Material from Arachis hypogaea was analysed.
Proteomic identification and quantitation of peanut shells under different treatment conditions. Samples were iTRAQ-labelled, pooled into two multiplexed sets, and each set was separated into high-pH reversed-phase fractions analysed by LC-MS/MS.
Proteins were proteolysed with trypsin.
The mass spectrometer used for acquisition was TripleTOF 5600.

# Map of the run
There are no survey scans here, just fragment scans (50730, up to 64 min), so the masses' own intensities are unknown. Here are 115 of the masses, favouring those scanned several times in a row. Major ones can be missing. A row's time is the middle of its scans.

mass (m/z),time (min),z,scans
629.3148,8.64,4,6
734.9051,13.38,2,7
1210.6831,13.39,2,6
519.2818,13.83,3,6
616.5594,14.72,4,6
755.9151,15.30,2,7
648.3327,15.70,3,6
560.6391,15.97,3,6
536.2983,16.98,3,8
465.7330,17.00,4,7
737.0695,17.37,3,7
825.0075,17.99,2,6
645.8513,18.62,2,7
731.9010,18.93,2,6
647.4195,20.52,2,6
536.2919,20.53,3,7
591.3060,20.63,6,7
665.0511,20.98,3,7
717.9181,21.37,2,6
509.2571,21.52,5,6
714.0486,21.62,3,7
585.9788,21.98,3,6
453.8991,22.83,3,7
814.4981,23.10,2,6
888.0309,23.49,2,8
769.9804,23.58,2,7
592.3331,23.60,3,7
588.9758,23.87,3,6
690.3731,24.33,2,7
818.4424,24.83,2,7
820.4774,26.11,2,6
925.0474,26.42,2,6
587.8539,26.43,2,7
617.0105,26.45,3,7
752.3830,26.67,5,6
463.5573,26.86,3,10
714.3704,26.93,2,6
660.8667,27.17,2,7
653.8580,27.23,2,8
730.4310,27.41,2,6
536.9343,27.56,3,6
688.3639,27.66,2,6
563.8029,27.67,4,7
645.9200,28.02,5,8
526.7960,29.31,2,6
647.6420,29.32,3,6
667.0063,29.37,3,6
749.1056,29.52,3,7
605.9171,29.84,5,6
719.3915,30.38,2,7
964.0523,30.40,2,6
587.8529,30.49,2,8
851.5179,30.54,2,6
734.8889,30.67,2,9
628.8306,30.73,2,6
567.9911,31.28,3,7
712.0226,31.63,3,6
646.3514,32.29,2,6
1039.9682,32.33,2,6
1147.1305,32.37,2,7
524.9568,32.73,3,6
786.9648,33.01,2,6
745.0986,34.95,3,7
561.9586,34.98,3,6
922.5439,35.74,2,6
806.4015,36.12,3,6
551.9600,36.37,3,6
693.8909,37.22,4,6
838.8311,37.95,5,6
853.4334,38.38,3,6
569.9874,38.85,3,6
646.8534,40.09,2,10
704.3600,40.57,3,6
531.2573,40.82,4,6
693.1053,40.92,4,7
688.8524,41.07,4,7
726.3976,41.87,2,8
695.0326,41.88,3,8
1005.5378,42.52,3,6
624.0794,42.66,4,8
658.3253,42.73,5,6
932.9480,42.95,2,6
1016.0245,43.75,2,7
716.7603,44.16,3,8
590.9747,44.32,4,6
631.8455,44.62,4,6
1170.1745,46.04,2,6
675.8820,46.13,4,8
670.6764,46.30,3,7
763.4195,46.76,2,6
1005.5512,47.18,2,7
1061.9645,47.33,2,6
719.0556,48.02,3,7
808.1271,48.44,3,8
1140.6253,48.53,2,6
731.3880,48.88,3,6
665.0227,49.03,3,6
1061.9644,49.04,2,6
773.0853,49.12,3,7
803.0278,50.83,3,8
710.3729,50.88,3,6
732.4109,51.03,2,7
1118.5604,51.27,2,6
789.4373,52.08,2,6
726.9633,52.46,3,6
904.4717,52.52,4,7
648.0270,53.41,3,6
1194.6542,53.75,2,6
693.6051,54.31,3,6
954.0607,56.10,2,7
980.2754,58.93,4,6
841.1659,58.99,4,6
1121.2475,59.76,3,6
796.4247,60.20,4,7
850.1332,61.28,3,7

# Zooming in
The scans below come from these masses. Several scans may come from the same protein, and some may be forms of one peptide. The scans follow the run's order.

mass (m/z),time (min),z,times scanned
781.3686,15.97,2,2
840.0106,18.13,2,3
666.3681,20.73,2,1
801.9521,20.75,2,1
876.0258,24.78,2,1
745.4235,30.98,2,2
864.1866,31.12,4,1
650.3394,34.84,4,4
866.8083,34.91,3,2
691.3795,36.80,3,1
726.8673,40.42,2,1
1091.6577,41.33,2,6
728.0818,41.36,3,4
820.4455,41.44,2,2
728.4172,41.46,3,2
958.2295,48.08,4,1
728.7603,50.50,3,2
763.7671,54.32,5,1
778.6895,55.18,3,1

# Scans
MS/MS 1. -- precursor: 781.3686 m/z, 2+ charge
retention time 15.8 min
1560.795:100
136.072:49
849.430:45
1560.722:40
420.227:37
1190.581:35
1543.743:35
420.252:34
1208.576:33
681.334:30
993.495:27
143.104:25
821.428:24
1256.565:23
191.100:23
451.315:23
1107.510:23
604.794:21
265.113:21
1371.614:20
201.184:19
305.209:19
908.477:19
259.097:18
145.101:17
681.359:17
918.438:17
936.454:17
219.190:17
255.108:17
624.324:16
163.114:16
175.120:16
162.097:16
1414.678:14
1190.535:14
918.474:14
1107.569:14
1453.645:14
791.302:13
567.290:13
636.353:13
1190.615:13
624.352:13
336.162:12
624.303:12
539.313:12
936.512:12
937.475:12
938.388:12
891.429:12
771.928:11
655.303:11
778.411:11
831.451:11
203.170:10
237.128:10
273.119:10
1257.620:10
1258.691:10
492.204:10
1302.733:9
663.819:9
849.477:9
Call: (itraq8)-DFGGPASGNTYTA
Confidence: 99%
From: MORF/ORRM1/DAG-like MORF domain-containing protein (Ahy_A07g037277, A0A445CIC1)
Labelled peaks: 136.072 is immonium Y, 191.100 is y2, 305.209 is whole tag, 336.162 is y3-18, 539.313 is a2, 624.324 is b3, 681.359 is b4, 778.411 is b5, 849.430 is b6, 918.474 is b7-18, 936.454 is b7, 993.495 is b8, 1107.510 is b9, 1190.581 is b10-18, 1208.576 is b10, 1371.614 is b11

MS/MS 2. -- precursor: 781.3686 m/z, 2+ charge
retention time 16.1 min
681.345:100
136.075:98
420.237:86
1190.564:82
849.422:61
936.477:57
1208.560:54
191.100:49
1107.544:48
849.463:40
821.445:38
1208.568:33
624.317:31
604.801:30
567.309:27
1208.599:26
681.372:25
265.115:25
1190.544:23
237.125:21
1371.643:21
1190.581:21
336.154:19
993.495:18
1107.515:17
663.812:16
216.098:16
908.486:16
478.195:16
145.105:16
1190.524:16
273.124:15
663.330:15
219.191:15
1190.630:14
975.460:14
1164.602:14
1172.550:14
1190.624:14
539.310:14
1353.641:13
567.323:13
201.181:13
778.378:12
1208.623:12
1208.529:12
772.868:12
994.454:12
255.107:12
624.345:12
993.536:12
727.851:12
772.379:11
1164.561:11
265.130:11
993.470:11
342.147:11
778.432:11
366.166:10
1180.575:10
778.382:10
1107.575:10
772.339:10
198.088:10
The same precursor as scan 1 and at about the same time. Shared peaks include scan 1's b3, b4, b8, b10, b11 and y2.
Call: (itraq8)-DFGGPASGNTYTA
Confidence: 99%
From: MORF/ORRM1/DAG-like MORF domain-containing protein (Ahy_A07g037277, A0A445CIC1)
Labelled peaks: 136.075 is immonium Y, 191.100 is y2, 198.088 is int. NT-18, 216.098 is int. NT, 336.154 is y3-18, 366.166 is int. TYT, 420.237 is b1, 539.310 is a2, 567.309 is b2, 624.317 is b3, 663.330 is b4-18, 681.345 is b4, 772.379 is precursor-18(2+), 772.868 is precursor-17(2+), 936.477 is b7, 993.495 is b8, 1107.544 is b9, 1190.581 is b10-18, 1208.599 is b10, 1353.641 is b11-18, 1371.643 is b11

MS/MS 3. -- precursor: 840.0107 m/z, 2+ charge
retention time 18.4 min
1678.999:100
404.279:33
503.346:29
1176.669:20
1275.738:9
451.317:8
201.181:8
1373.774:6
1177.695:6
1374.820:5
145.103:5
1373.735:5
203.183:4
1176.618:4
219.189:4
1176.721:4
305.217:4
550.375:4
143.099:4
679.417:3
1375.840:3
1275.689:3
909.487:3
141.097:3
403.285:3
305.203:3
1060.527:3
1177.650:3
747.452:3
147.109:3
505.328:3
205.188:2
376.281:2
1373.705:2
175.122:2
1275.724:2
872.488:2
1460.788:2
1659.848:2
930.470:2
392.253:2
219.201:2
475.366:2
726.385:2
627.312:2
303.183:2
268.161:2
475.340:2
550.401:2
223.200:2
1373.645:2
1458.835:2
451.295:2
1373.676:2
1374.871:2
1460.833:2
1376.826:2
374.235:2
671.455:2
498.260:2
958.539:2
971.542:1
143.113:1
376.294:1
Call: (itraq8)-VVPAVTEEVK(itraq8)
Confidence: 90%
From: S1 motif domain-containing protein (Ahy_A10g049933, A0A445B891)
Labelled peaks: 268.161 is int. VPA, 376.281 is a1, 404.279 is b1, 451.317 is y1, 503.346 is b2, 679.417 is y3, 1176.669 is y8, 1275.738 is y9, 1678.999 is precursor

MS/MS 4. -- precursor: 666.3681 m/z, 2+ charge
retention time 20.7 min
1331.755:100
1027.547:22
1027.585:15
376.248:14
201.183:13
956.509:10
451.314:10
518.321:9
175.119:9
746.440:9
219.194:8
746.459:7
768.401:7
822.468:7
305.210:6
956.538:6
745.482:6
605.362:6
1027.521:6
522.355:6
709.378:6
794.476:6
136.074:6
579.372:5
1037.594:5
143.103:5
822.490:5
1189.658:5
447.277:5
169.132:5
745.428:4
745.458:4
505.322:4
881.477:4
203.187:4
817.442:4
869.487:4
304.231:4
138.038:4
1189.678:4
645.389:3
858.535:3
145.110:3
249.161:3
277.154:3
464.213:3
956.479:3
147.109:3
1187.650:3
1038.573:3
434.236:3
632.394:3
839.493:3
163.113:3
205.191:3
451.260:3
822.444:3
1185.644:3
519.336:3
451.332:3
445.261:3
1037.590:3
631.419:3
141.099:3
Call: (itraq8)-ASAAYIYIR
Confidence: 90%
From: NADH dehydrogenase [ubiquinone] flavoprotein 1, mitochondrial (DS421_19g659390, A0A6B9VDM5)
Labelled peaks: 136.074 is immonium Y, 175.119 is y1, 305.210 is whole tag, 376.248 is b1, 434.236 is y3-17, 451.260 is y3, 605.362 is b4, 869.487 is y7, 956.509 is y8, 1331.755 is precursor

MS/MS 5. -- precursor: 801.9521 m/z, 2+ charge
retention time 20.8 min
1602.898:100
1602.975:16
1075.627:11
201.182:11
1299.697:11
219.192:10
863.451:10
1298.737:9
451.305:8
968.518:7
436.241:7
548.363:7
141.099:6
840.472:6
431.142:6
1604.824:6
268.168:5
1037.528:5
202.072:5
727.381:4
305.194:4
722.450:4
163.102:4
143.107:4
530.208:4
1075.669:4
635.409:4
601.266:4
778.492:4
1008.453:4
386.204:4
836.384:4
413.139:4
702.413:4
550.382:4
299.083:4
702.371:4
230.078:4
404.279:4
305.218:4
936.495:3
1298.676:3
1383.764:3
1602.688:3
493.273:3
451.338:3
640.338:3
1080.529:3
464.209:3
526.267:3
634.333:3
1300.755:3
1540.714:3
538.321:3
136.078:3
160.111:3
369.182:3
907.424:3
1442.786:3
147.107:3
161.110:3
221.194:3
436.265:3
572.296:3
Call: (itraq8)-MGFSLQSPK(itraq8)
Confidence: 90%
From: Band 7 domain-containing protein (Ahy_A02g009817, A0A445EIG7)
Labelled peaks: 493.273 is b2, 548.363 is y2, 635.409 is y3, 640.338 is b3, 727.381 is b4, 840.472 is b5, 968.518 is b6, 1037.528 is b7-18

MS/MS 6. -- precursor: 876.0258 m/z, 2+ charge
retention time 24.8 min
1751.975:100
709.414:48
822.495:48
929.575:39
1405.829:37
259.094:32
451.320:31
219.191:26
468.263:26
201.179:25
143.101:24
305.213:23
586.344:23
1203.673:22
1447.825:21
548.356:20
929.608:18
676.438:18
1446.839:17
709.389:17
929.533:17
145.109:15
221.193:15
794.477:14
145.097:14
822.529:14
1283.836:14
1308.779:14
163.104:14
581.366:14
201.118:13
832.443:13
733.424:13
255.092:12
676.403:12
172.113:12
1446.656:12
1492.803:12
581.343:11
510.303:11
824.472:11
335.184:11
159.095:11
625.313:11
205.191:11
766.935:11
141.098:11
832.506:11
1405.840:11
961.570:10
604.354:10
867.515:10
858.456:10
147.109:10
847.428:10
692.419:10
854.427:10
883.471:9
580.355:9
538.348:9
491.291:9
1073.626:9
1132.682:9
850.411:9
Call: (itraq8)-YLQIPVNAPK(itraq8)
Confidence: 80%
Alternative assignments: (itraq8)-YLQLPVNAPK(itraq8) (20%)
From: Catalase (Ahy_A08g037744, A0A445BRP0)
Labelled peaks (first sequence): 305.213 is whole tag, 451.320 is y1, 581.366 is b2, 709.414 is b3, 822.495 is b4, 832.506 is y5, 867.515 is precursor-17(2+), 929.575 is y6, 1132.682 is b7

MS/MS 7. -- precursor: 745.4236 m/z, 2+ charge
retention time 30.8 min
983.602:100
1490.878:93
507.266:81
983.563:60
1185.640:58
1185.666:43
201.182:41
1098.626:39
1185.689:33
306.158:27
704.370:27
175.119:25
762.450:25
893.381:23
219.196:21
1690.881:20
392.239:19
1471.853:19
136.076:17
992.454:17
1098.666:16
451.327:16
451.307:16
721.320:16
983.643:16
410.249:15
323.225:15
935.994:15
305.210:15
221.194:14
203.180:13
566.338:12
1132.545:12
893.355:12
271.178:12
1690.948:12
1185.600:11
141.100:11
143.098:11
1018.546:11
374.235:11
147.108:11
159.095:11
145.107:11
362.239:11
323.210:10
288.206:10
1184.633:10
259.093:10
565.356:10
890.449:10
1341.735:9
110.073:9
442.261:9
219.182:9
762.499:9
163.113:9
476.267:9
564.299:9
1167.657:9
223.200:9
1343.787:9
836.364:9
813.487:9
Call: (itraq8)-SN(deam)GLQNVLALR
Confidence: 99%
From: Methylenetetrahydrofolate reductase (Ahy_A01g003736, A0A445ETR1)
Labelled peaks: 175.119 is y1, 271.178 is y2-17, 288.206 is y2, 305.210 is whole tag, 392.239 is b1, 507.266 is b2, 564.299 is b3, 813.487 is y7, 983.602 is y9, 1018.546 is b7, 1098.626 is y10, 1185.640 is b9-17

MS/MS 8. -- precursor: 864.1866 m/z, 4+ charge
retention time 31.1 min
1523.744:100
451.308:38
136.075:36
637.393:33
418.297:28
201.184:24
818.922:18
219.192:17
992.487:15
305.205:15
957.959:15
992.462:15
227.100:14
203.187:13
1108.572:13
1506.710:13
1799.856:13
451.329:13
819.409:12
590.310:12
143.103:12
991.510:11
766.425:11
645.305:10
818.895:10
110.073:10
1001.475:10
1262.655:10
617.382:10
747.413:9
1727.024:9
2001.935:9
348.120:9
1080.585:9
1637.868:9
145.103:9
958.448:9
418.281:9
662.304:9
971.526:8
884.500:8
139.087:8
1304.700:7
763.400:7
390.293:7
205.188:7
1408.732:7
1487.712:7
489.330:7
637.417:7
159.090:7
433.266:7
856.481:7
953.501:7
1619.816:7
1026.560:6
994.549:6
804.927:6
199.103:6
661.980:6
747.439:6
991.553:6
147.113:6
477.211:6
Call: (itraq8)-IGGTNHSHATQDLYDSIAAGNYPEWK(itraq8)
Confidence: 99%
From: Catalase (Ahy_A08g037744, A0A445BRP0)
Labelled peaks: 110.073 is immonium H, 136.075 is immonium Y, 159.090 is immonium W, 227.100 is int. PE, 418.297 is b1, 590.310 is b9(2+), 637.393 is y2, 747.439 is b5, 766.425 is y3, 818.922 is b13(2+), 819.409 is y12-17(2+), 884.500 is b6, 953.501 is b7-18, 957.959 is b15(2+), 971.526 is b7, 992.487 is b16-18(2+), 1001.475 is b16(2+), 1026.560 is y5, 1080.585 is a8, 1108.572 is b8, 1262.655 is b10-18, 1408.732 is b11, 1506.710 is b12-17, 1523.744 is b12, 1619.816 is b13-17, 1799.856 is y13-18, 2001.935 is b16

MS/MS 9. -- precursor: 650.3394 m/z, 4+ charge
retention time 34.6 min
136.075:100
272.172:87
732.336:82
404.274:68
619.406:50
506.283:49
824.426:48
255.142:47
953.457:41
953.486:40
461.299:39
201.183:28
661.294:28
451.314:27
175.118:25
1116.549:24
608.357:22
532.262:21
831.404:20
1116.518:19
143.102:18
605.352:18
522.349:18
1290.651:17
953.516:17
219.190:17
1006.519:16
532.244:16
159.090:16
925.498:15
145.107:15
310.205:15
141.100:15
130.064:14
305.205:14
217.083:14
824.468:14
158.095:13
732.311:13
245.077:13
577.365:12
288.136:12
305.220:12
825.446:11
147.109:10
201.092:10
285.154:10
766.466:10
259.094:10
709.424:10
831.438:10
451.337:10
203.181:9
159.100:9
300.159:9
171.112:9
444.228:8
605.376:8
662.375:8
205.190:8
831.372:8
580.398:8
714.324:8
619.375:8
Call: (itraq8)-SNVGQTDVNAVTWGVFPAK(itraq8)
Confidence: 99%
From: Methylenetetrahydrofolate reductase (Ahy_A01g003736, A0A445ETR1)
Labelled peaks: 159.090 is immonium W, 310.205 is y3(2+), 451.314 is y1, 506.283 is b2, 522.349 is y2, 577.365 is a3, 605.352 is b3, 619.406 is y3, 662.375 is b4, 766.466 is y4, 1006.519 is b7, 1290.651 is b10

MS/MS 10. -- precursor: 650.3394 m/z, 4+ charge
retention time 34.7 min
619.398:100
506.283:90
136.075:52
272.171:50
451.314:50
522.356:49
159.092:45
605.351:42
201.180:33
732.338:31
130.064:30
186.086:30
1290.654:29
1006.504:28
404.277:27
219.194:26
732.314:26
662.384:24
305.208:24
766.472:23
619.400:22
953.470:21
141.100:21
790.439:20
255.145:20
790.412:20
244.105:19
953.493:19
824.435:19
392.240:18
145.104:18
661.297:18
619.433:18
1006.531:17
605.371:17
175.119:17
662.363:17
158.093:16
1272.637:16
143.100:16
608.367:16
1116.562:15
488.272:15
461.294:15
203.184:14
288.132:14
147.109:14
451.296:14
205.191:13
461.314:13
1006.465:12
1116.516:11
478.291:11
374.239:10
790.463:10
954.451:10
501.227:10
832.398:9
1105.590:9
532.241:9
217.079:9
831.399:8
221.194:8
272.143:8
Same precursor as scan 9 and at about the same time. Shared peaks include that scan's b3, b4, b7, b10, y1, y2, y3 and y4.
Call: (itraq8)-SNVGQTDVNAVTWGVFPAK(itraq8)
Confidence: 99%
From: Methylenetetrahydrofolate reductase (Ahy_A01g003736, A0A445ETR1)
Labelled peaks: 159.092 is immonium W, 305.208 is whole tag, 392.240 is b1, 451.314 is y1, 478.291 is a2, 488.272 is b2-18, 506.283 is b2, 522.356 is y2, 605.351 is b3, 619.400 is y3, 662.384 is b4, 766.472 is y4, 790.439 is b5, 1006.504 is b7, 1105.590 is b8, 1272.637 is b10-18, 1290.654 is b10
Probably mixed in: (itraq8)-VGFTDEYVAEMEPR/3 at m/z 649.64, with 175.119 is y1, 272.171 is y2, 608.367 is b3, 661.297 is y5, 824.435 is b5, 831.399 is y7

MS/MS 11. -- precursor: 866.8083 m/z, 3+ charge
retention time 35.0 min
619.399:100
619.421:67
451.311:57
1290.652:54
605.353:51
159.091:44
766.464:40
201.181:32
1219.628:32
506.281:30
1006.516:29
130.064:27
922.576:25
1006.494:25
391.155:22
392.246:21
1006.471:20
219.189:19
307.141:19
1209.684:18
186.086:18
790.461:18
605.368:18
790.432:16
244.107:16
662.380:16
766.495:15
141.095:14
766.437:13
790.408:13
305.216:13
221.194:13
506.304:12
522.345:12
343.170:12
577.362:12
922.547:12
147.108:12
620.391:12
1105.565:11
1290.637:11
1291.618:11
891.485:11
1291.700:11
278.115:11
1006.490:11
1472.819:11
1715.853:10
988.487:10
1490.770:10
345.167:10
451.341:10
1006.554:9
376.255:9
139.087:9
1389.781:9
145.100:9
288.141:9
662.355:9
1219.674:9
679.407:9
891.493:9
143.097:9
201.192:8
Same neutral mass as scan 9, in a different charge state and at about the same time. The peaks in common include that scan's b3, b4, b7, b10, y1, y2, y3 and y4.
Call: (itraq8)-SNVGQTDVNAVTWGVFPAK(itraq8)
Confidence: 99%
From: Methylenetetrahydrofolate reductase (Ahy_A01g003736, A0A445ETR1)
Labelled peaks: 159.091 is immonium W, 186.086 is int. GQ, 244.107 is int. WG, 392.246 is b1, 451.311 is y1, 506.281 is b2, 522.345 is y2, 577.362 is a3, 605.353 is b3, 619.399 is y3, 662.380 is b4, 766.464 is y4, 790.432 is b5, 891.485 is b6, 922.576 is y6, 988.487 is b7-18, 1006.516 is b7, 1105.565 is b8, 1209.684 is y8, 1219.628 is b9, 1290.652 is b10, 1490.770 is b12, 1715.853 is b14-18

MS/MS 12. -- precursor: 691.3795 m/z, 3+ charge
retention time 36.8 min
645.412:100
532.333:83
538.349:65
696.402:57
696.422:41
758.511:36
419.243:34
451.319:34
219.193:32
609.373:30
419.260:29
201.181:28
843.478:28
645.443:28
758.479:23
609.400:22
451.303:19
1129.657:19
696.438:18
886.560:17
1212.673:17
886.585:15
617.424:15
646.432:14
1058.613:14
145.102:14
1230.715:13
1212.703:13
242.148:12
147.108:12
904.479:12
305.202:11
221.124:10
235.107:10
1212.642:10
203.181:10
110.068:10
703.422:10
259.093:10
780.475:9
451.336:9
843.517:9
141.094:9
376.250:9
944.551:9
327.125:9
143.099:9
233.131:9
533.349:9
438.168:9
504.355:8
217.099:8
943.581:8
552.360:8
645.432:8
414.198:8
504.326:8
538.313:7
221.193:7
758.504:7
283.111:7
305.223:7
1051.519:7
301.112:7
Call: (itraq8)-LEEIDM(ox)LQEVTK(itraq8)
Confidence: 90%
From: NADH dehydrogenase [ubiquinone] flavoprotein 1, mitochondrial (DS421_19g659390, A0A6B9VDM5)
Labelled peaks: 451.319 is y1, 552.360 is y2, 780.475 is y4, 904.479 is b5, 1051.519 is b6
Probably mixed in: (itraq8)-NLILQGDATFSASK(itraq8)/3 at m/z 691.71, with 532.333 is b2, 538.349 is y2, 758.504 is b4, 843.478 is y5, 886.560 is b5, 943.581 is b6

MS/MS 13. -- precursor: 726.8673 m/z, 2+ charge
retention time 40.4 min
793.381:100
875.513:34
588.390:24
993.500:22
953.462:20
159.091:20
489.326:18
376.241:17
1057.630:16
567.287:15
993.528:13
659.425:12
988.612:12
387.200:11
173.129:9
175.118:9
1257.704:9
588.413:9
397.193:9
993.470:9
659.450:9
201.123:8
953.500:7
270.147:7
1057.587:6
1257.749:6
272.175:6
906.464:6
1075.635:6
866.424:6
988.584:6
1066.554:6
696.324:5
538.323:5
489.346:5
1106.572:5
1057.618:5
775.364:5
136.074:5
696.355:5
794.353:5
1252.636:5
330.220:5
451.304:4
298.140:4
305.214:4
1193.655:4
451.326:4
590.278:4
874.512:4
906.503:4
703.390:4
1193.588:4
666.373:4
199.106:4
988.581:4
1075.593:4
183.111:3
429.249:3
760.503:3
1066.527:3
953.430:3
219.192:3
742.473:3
Call: SIWISYLTQADR
Confidence: 80%
From: Catalase (Ahy_A08g037744, A0A445BRP0), if the peptide is right
Labelled peaks: 136.074 is immonium Y, 159.091 is immonium W, 173.129 is a2, 175.118 is y1, 183.111 is b2-18, 201.123 is b2, 387.200 is b3, 590.278 is y5, 866.424 is y7, 953.462 is y8, 1066.554 is y9, 1252.636 is y10

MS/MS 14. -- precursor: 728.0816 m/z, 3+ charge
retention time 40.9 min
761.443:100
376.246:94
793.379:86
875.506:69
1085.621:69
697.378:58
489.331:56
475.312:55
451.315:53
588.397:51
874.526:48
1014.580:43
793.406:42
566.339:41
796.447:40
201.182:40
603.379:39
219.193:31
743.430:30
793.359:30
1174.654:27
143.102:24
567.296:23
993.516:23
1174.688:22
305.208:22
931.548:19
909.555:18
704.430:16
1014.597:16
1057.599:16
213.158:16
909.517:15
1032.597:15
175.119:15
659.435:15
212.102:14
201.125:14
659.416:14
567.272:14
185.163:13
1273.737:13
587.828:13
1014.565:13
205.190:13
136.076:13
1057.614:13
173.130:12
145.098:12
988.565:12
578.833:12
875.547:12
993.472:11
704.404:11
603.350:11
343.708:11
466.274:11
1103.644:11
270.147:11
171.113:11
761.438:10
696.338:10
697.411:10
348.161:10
Call: (itraq8)-AVQTGLGTAAVIVMDK(itraq8)
Confidence: 99%
From: NADH dehydrogenase [ubiquinone] flavoprotein 1, mitochondrial (DS421_19g659390, A0A6B9VDM5)
Labelled peaks: 171.113 is int. GL, 185.163 is int. VI-28, 213.158 is int. VI, 376.246 is b1, 451.315 is y1, 475.312 is b2, 566.339 is y2, 603.379 is b3, 697.378 is y3, 704.430 is b4, 743.430 is b5-18, 761.443 is b5, 796.447 is y4, 874.526 is b6, 909.555 is y5, 931.548 is b7, 1014.580 is b8-18, 1032.597 is b8, 1085.621 is b9-18, 1103.644 is b9, 1174.688 is b10, 1273.737 is b11
Probably mixed in: (itraq8)-ALVATDLSISIPEGTYAR/3 at m/z 727.73, with 175.119 is y1, 489.331 is b2, 588.397 is b3, 659.435 is b4, 793.379 is y7, 875.506 is b6

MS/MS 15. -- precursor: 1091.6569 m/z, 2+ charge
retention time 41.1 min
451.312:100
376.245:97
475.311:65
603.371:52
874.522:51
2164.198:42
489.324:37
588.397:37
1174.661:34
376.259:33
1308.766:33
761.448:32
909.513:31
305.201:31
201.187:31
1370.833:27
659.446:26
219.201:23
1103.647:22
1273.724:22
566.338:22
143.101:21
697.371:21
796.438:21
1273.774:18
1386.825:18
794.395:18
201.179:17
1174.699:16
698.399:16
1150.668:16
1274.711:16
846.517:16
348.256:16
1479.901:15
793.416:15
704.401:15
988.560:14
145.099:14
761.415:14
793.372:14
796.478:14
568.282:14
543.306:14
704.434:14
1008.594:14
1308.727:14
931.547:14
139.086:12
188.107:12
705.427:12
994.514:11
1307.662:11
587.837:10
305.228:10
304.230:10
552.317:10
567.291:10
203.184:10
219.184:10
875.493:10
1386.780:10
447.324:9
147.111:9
Same neutral mass as scan 14, at another charge and at about the same time. The peaks in common include scan 14's b6, b7, b9, b11, y1, y2, y3 and y4.
Call: (itraq8)-AVQTGLGTAAVIVMDK(itraq8)
Confidence: 99%
From: NADH dehydrogenase [ubiquinone] flavoprotein 1, mitochondrial (DS421_19g659390, A0A6B9VDM5)
Labelled peaks: 348.256 is a1, 376.245 is b1, 447.324 is a2, 451.312 is y1, 475.311 is b2, 566.338 is y2, 603.371 is b3, 697.371 is y3, 761.448 is b5, 796.438 is y4, 874.522 is b6, 909.513 is y5, 931.547 is b7, 1008.594 is y6, 1103.647 is b9, 1150.668 is y8, 1174.661 is b10, 1273.724 is b11, 1308.766 is y10, 1386.825 is b12

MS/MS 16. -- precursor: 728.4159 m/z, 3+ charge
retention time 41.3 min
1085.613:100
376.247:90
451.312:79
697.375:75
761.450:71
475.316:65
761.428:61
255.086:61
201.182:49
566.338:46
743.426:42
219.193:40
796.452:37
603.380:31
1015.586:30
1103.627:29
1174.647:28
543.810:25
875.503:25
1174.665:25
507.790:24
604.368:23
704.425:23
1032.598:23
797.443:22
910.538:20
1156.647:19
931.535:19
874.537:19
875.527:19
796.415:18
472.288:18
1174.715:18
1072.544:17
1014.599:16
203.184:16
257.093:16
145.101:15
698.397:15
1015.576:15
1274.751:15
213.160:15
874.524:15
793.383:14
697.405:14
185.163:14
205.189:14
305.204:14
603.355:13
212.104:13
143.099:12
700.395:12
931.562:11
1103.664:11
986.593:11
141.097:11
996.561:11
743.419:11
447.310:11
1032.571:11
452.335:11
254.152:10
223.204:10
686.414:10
Call: (itraq8)-AVQTGLGTAAVIVMDK(itraq8) via the M+1 peak
Confidence: 90%
From: NADH dehydrogenase [ubiquinone] flavoprotein 1, mitochondrial (DS421_19g659390, A0A6B9VDM5)
Labelled peaks: 185.163 is int. VI-28, 213.160 is int. VI, 376.247 is b1, 451.312 is y1, 475.316 is b2, 566.338 is y2, 603.380 is b3, 686.414 is b4-18, 697.375 is y3, 704.425 is b4, 743.426 is b5-18, 761.450 is b5, 796.452 is y4, 874.524 is b6, 875.527 is b6+i, 931.562 is b7, 1014.599 is b8-18, 1015.576 is b8-17, 1032.598 is b8, 1085.613 is b9-18, 1103.627 is b9, 1156.647 is b10-18, 1174.665 is b10

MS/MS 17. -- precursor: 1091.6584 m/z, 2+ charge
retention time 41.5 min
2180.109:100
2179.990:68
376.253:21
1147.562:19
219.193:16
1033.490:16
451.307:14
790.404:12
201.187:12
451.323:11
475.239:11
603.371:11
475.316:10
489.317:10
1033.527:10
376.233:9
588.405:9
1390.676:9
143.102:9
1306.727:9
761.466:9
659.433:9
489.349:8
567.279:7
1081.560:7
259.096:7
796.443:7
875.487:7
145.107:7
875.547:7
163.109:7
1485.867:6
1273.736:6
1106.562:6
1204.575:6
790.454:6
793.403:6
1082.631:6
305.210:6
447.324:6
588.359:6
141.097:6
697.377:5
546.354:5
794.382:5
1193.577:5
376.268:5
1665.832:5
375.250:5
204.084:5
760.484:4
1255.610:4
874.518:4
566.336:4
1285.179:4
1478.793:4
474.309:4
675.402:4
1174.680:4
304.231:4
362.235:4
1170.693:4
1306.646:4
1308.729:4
Same precursor as scan 15 and at about the same time. The peaks in common include that scan's b3, b6, b10, b11, y1, y2, y3 and y4.
Call: (itraq8)-AVQTGLGTAAVIVMDK(itraq8)
Confidence: 99%
From: NADH dehydrogenase [ubiquinone] flavoprotein 1, mitochondrial (DS421_19g659390, A0A6B9VDM5)
Labelled peaks: 305.210 is whole tag, 376.253 is b1, 447.324 is a2, 451.323 is y1, 475.316 is b2, 566.336 is y2, 603.371 is b3, 697.377 is y3, 790.454 is y13(2+), 796.443 is y4, 874.518 is b6, 1082.631 is precursor-18(2+), 1174.680 is b10, 1273.736 is b11, 1308.729 is y10, 1485.867 is b13

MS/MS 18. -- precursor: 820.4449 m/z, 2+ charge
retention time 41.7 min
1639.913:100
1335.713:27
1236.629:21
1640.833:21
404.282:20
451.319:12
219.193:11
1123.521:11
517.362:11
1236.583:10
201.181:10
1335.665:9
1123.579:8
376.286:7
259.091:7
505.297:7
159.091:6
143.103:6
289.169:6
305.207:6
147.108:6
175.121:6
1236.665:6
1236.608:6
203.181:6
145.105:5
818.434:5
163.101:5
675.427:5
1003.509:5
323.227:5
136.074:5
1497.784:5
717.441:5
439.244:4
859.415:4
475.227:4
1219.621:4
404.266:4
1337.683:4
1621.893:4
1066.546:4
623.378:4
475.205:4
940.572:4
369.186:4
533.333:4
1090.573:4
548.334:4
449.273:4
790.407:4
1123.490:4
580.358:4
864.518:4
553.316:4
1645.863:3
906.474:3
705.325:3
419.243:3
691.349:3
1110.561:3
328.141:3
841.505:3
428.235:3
Call: (itraq8)-VLGTFLTEGEGGR
Confidence: 99%
From: mannosyl-glycoprotein endo-beta-N-acetylglucosaminidase (Ahy_B07g088062, A0A444YDK8)
Labelled peaks: 175.121 is y1, 376.286 is a1, 404.282 is b1, 475.227 is y5, 517.362 is b2, 675.427 is b4, 705.325 is y7, 1123.521 is y11, 1236.629 is y12

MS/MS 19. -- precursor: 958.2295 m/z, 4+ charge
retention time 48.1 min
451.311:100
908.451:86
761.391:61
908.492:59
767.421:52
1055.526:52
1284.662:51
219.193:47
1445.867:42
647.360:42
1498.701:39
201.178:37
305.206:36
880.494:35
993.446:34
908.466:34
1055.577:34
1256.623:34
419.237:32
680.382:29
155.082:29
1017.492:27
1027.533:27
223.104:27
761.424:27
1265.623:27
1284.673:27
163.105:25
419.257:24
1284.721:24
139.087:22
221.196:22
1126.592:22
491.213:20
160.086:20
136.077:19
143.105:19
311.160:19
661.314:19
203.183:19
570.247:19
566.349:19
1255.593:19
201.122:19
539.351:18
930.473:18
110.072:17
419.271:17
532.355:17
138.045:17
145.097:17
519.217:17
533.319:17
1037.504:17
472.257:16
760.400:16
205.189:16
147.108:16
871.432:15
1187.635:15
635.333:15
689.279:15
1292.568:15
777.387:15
Call: (itraq8)-NIDNFFAENEM(ox)LAFSM(ox)HVVPGISYSNDK(itraq8)
Confidence: 95%
From: Catalase (Ahy_A08g037744, A0A445BRP0)
Labelled peaks: 110.072 is immonium H, 136.077 is immonium Y, 419.257 is b1, 451.311 is y1, 566.349 is y2, 647.360 is b3, 680.382 is y3, 761.424 is b4, 767.421 is y4, 908.466 is b5, 930.473 is y5, 1027.533 is y16-18(2+), 1055.526 is b6, 1126.592 is b7, 1187.635 is y8, 1284.673 is y9, 1498.701 is b10

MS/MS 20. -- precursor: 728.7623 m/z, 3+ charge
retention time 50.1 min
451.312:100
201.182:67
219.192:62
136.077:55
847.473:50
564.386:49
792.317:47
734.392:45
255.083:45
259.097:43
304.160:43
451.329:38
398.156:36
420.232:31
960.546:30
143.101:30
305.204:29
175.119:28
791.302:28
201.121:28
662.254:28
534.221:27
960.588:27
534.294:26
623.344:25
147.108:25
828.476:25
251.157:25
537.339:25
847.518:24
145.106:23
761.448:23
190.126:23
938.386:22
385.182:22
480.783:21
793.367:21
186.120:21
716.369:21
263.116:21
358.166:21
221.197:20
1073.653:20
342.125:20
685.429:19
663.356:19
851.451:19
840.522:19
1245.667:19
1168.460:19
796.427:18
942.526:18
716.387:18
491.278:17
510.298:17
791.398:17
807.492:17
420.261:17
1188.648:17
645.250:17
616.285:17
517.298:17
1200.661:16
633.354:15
Call: (itraq8)-DNVTILIDGVLYIK(itraq8)
Confidence: 90%
From: Band 7 domain-containing protein (Ahy_A02g009817, A0A445EIG7)
Labelled peaks: 136.077 is immonium Y, 420.232 is b1, 451.312 is y1, 564.386 is y2, 633.354 is b3, 716.387 is b4-18, 734.392 is b4, 847.473 is b5, 960.546 is b6, 1073.653 is b7, 1188.648 is b8, 1245.667 is b9

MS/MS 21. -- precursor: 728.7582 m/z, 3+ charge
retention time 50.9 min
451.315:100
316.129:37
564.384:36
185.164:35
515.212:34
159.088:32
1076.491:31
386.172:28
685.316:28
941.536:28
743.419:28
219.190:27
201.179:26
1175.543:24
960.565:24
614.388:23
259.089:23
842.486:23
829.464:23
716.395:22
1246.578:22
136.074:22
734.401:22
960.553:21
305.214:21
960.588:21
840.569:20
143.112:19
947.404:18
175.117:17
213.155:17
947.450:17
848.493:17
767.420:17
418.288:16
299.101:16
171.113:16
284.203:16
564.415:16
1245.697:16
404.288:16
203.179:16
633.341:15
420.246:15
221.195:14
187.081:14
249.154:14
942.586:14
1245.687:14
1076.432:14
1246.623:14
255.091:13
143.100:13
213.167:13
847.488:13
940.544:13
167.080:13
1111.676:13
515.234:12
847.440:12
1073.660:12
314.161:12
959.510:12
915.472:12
Same precursor as scan 20. The peaks in common include that scan's b3, b4, b5, b6, b7 and y1.
Call: (itraq8)-DNVTILIDGVLYIK(itraq8)
Confidence: 98%
From: Band 7 domain-containing protein (Ahy_A02g009817, A0A445EIG7)
Labelled peaks: 136.074 is immonium Y, 305.214 is whole tag, 420.246 is b1, 451.315 is y1, 633.341 is b3, 716.395 is b4-18, 734.401 is b4, 829.464 is b5-18, 847.488 is b5, 960.565 is b6, 1073.660 is b7, 1111.676 is y7, 1245.697 is b9

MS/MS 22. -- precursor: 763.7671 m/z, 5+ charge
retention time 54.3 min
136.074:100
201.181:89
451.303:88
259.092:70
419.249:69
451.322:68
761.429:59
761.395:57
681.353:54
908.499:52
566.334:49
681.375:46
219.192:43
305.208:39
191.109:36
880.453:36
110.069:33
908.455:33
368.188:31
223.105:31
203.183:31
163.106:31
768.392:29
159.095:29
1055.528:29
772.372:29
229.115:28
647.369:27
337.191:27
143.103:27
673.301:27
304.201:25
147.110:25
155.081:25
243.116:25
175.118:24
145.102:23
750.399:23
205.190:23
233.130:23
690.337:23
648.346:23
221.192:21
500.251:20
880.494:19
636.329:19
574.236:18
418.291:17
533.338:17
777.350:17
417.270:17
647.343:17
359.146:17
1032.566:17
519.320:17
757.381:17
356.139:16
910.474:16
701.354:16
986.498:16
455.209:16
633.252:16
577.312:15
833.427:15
Call: (itraq8)-NIDNFFAENEM(ox)LAFSMHVVPGISYSN(deam)DK(itraq8)
Confidence: 40%
Alternative assignments: (itraq8)-NIDNFFAENEMLAFSM(ox)HVVPGISYSN(deam)DK(itraq8) (40%)
From: Catalase (Ahy_A08g037744, A0A445BRP0)
Labelled peaks (first sequence): 110.069 is immonium H, 136.074 is immonium Y, 305.208 is whole tag, 419.249 is b1, 451.303 is y1, 566.334 is y2, 647.369 is b3, 681.375 is y3, 761.395 is b4, 768.392 is y4, 908.455 is b5, 1055.528 is b6

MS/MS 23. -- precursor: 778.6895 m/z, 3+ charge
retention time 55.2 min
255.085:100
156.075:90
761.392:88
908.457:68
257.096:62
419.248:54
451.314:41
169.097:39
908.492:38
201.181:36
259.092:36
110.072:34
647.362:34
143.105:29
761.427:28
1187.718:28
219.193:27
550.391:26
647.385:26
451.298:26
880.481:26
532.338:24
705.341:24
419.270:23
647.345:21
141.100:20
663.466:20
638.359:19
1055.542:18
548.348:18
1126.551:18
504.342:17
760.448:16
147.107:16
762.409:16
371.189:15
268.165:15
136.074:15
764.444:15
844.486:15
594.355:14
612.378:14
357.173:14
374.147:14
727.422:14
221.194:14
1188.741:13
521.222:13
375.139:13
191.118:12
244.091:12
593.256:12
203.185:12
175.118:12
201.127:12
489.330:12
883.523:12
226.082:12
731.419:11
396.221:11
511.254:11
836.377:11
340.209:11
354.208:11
Relative to scan 19, the neutral mass is about 1495.84 Da lighter. Recurring here: scan 19's b1, b3 and b6.
Call: (itraq8)-NIDNFFAENEMLAFSMH
Confidence: 99%
From: Catalase (Ahy_A08g037744, A0A445BRP0)
Labelled peaks: 110.072 is immonium H, 156.075 is y1, 374.147 is y3, 419.248 is b1, 504.342 is a2, 521.222 is y4, 532.338 is b2, 647.362 is b3, 705.341 is y6, 836.377 is y7, 880.481 is a5, 908.492 is b5, 1055.542 is b6

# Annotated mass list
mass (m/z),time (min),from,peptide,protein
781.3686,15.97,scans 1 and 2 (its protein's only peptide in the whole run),(itraq8)-DFGGPASGNTYTA,MORF/ORRM1/DAG-like MORF domain-containing protein (A0A445CIC1) (rests on one peptide)
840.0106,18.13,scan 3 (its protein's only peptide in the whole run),(itraq8)-VVPAVTEEVK(itraq8),S1 motif domain-containing protein (A0A445B891) (rests on one peptide)
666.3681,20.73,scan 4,(itraq8)-ASAAYIYIR,"NADH dehydrogenase [ubiquinone] flavoprotein 1, mitochondrial (A0A6B9VDM5)"
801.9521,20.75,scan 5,(itraq8)-MGFSLQSPK(itraq8),Band 7 domain-containing protein (A0A445EIG7)
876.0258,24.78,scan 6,(itraq8)-YLQIPVNAPK(itraq8) (I or L uncertain),Catalase (A0A445BRP0)
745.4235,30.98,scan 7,(itraq8)-SN(deam)GLQNVLALR,Methylenetetrahydrofolate reductase (A0A445ETR1)
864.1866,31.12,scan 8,(itraq8)-IGGTNHSHATQDLYDSIAAGNYPEWK(itraq8),Catalase (A0A445BRP0)
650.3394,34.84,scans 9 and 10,(itraq8)-SNVGQTDVNAVTWGVFPAK(itraq8),Methylenetetrahydrofolate reductase (A0A445ETR1)
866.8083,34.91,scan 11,(itraq8)-SNVGQTDVNAVTWGVFPAK(itraq8),Methylenetetrahydrofolate reductase (A0A445ETR1)
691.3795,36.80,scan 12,(itraq8)-LEEIDM(ox)LQEVTK(itraq8),"NADH dehydrogenase [ubiquinone] flavoprotein 1, mitochondrial (A0A6B9VDM5)"
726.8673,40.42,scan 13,SIWISYLTQADR (uncertain),"Catalase (A0A445BRP0), if the peptide is right"
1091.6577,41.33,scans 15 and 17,(itraq8)-AVQTGLGTAAVIVMDK(itraq8),"NADH dehydrogenase [ubiquinone] flavoprotein 1, mitochondrial (A0A6B9VDM5)"
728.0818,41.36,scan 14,(itraq8)-AVQTGLGTAAVIVMDK(itraq8),"NADH dehydrogenase [ubiquinone] flavoprotein 1, mitochondrial (A0A6B9VDM5)"
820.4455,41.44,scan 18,(itraq8)-VLGTFLTEGEGGR,mannosyl-glycoprotein endo-beta-N-acetylglucosaminidase (A0A444YDK8)
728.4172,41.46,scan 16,(itraq8)-AVQTGLGTAAVIVMDK(itraq8) via the M+1 peak,"NADH dehydrogenase [ubiquinone] flavoprotein 1, mitochondrial (A0A6B9VDM5)"
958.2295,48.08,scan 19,(itraq8)-NIDNFFAENEM(ox)LAFSM(ox)HVVPGISYSNDK(itraq8),Catalase (A0A445BRP0)
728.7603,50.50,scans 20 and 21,(itraq8)-DNVTILIDGVLYIK(itraq8),Band 7 domain-containing protein (A0A445EIG7)
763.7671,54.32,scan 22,(itraq8)-NIDNFFAENEM(ox)LAFSMHVVPGISYSN(deam)DK(itraq8) (site uncertain),Catalase (A0A445BRP0)
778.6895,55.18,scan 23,(itraq8)-NIDNFFAENEMLAFSMH,Catalase (A0A445BRP0)

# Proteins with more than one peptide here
- Scans 4, 12, 14, 15, 16 and 17: 3 peptides of NADH dehydrogenase [ubiquinone] flavoprotein 1, mitochondrial (DS421_19g659390, A0A6B9VDM5). These scans cover residues 171-179, 364-379 and 426-437 of its 483 residues.
- Scans 5, 20 and 21: 2 peptides of Band 7 domain-containing protein (Ahy_A02g009817, A0A445EIG7). These scans cover residues 125-138 and 401-409 of its 412 residues.
- Scans 6, 8, 19, 22 and 23: 4 peptides of Catalase (Ahy_A08g037744, A0A445BRP0). These scans cover residues 243-268, 311-338 and 359-368 of its 491 residues. Scan 13 may belong here too.
- Scans 7, 9, 10 and 11: 2 peptides of Methylenetetrahydrofolate reductase (Ahy_A01g003736, A0A445ETR1). These scans cover residues 103-113 and 507-525 of its 596 residues.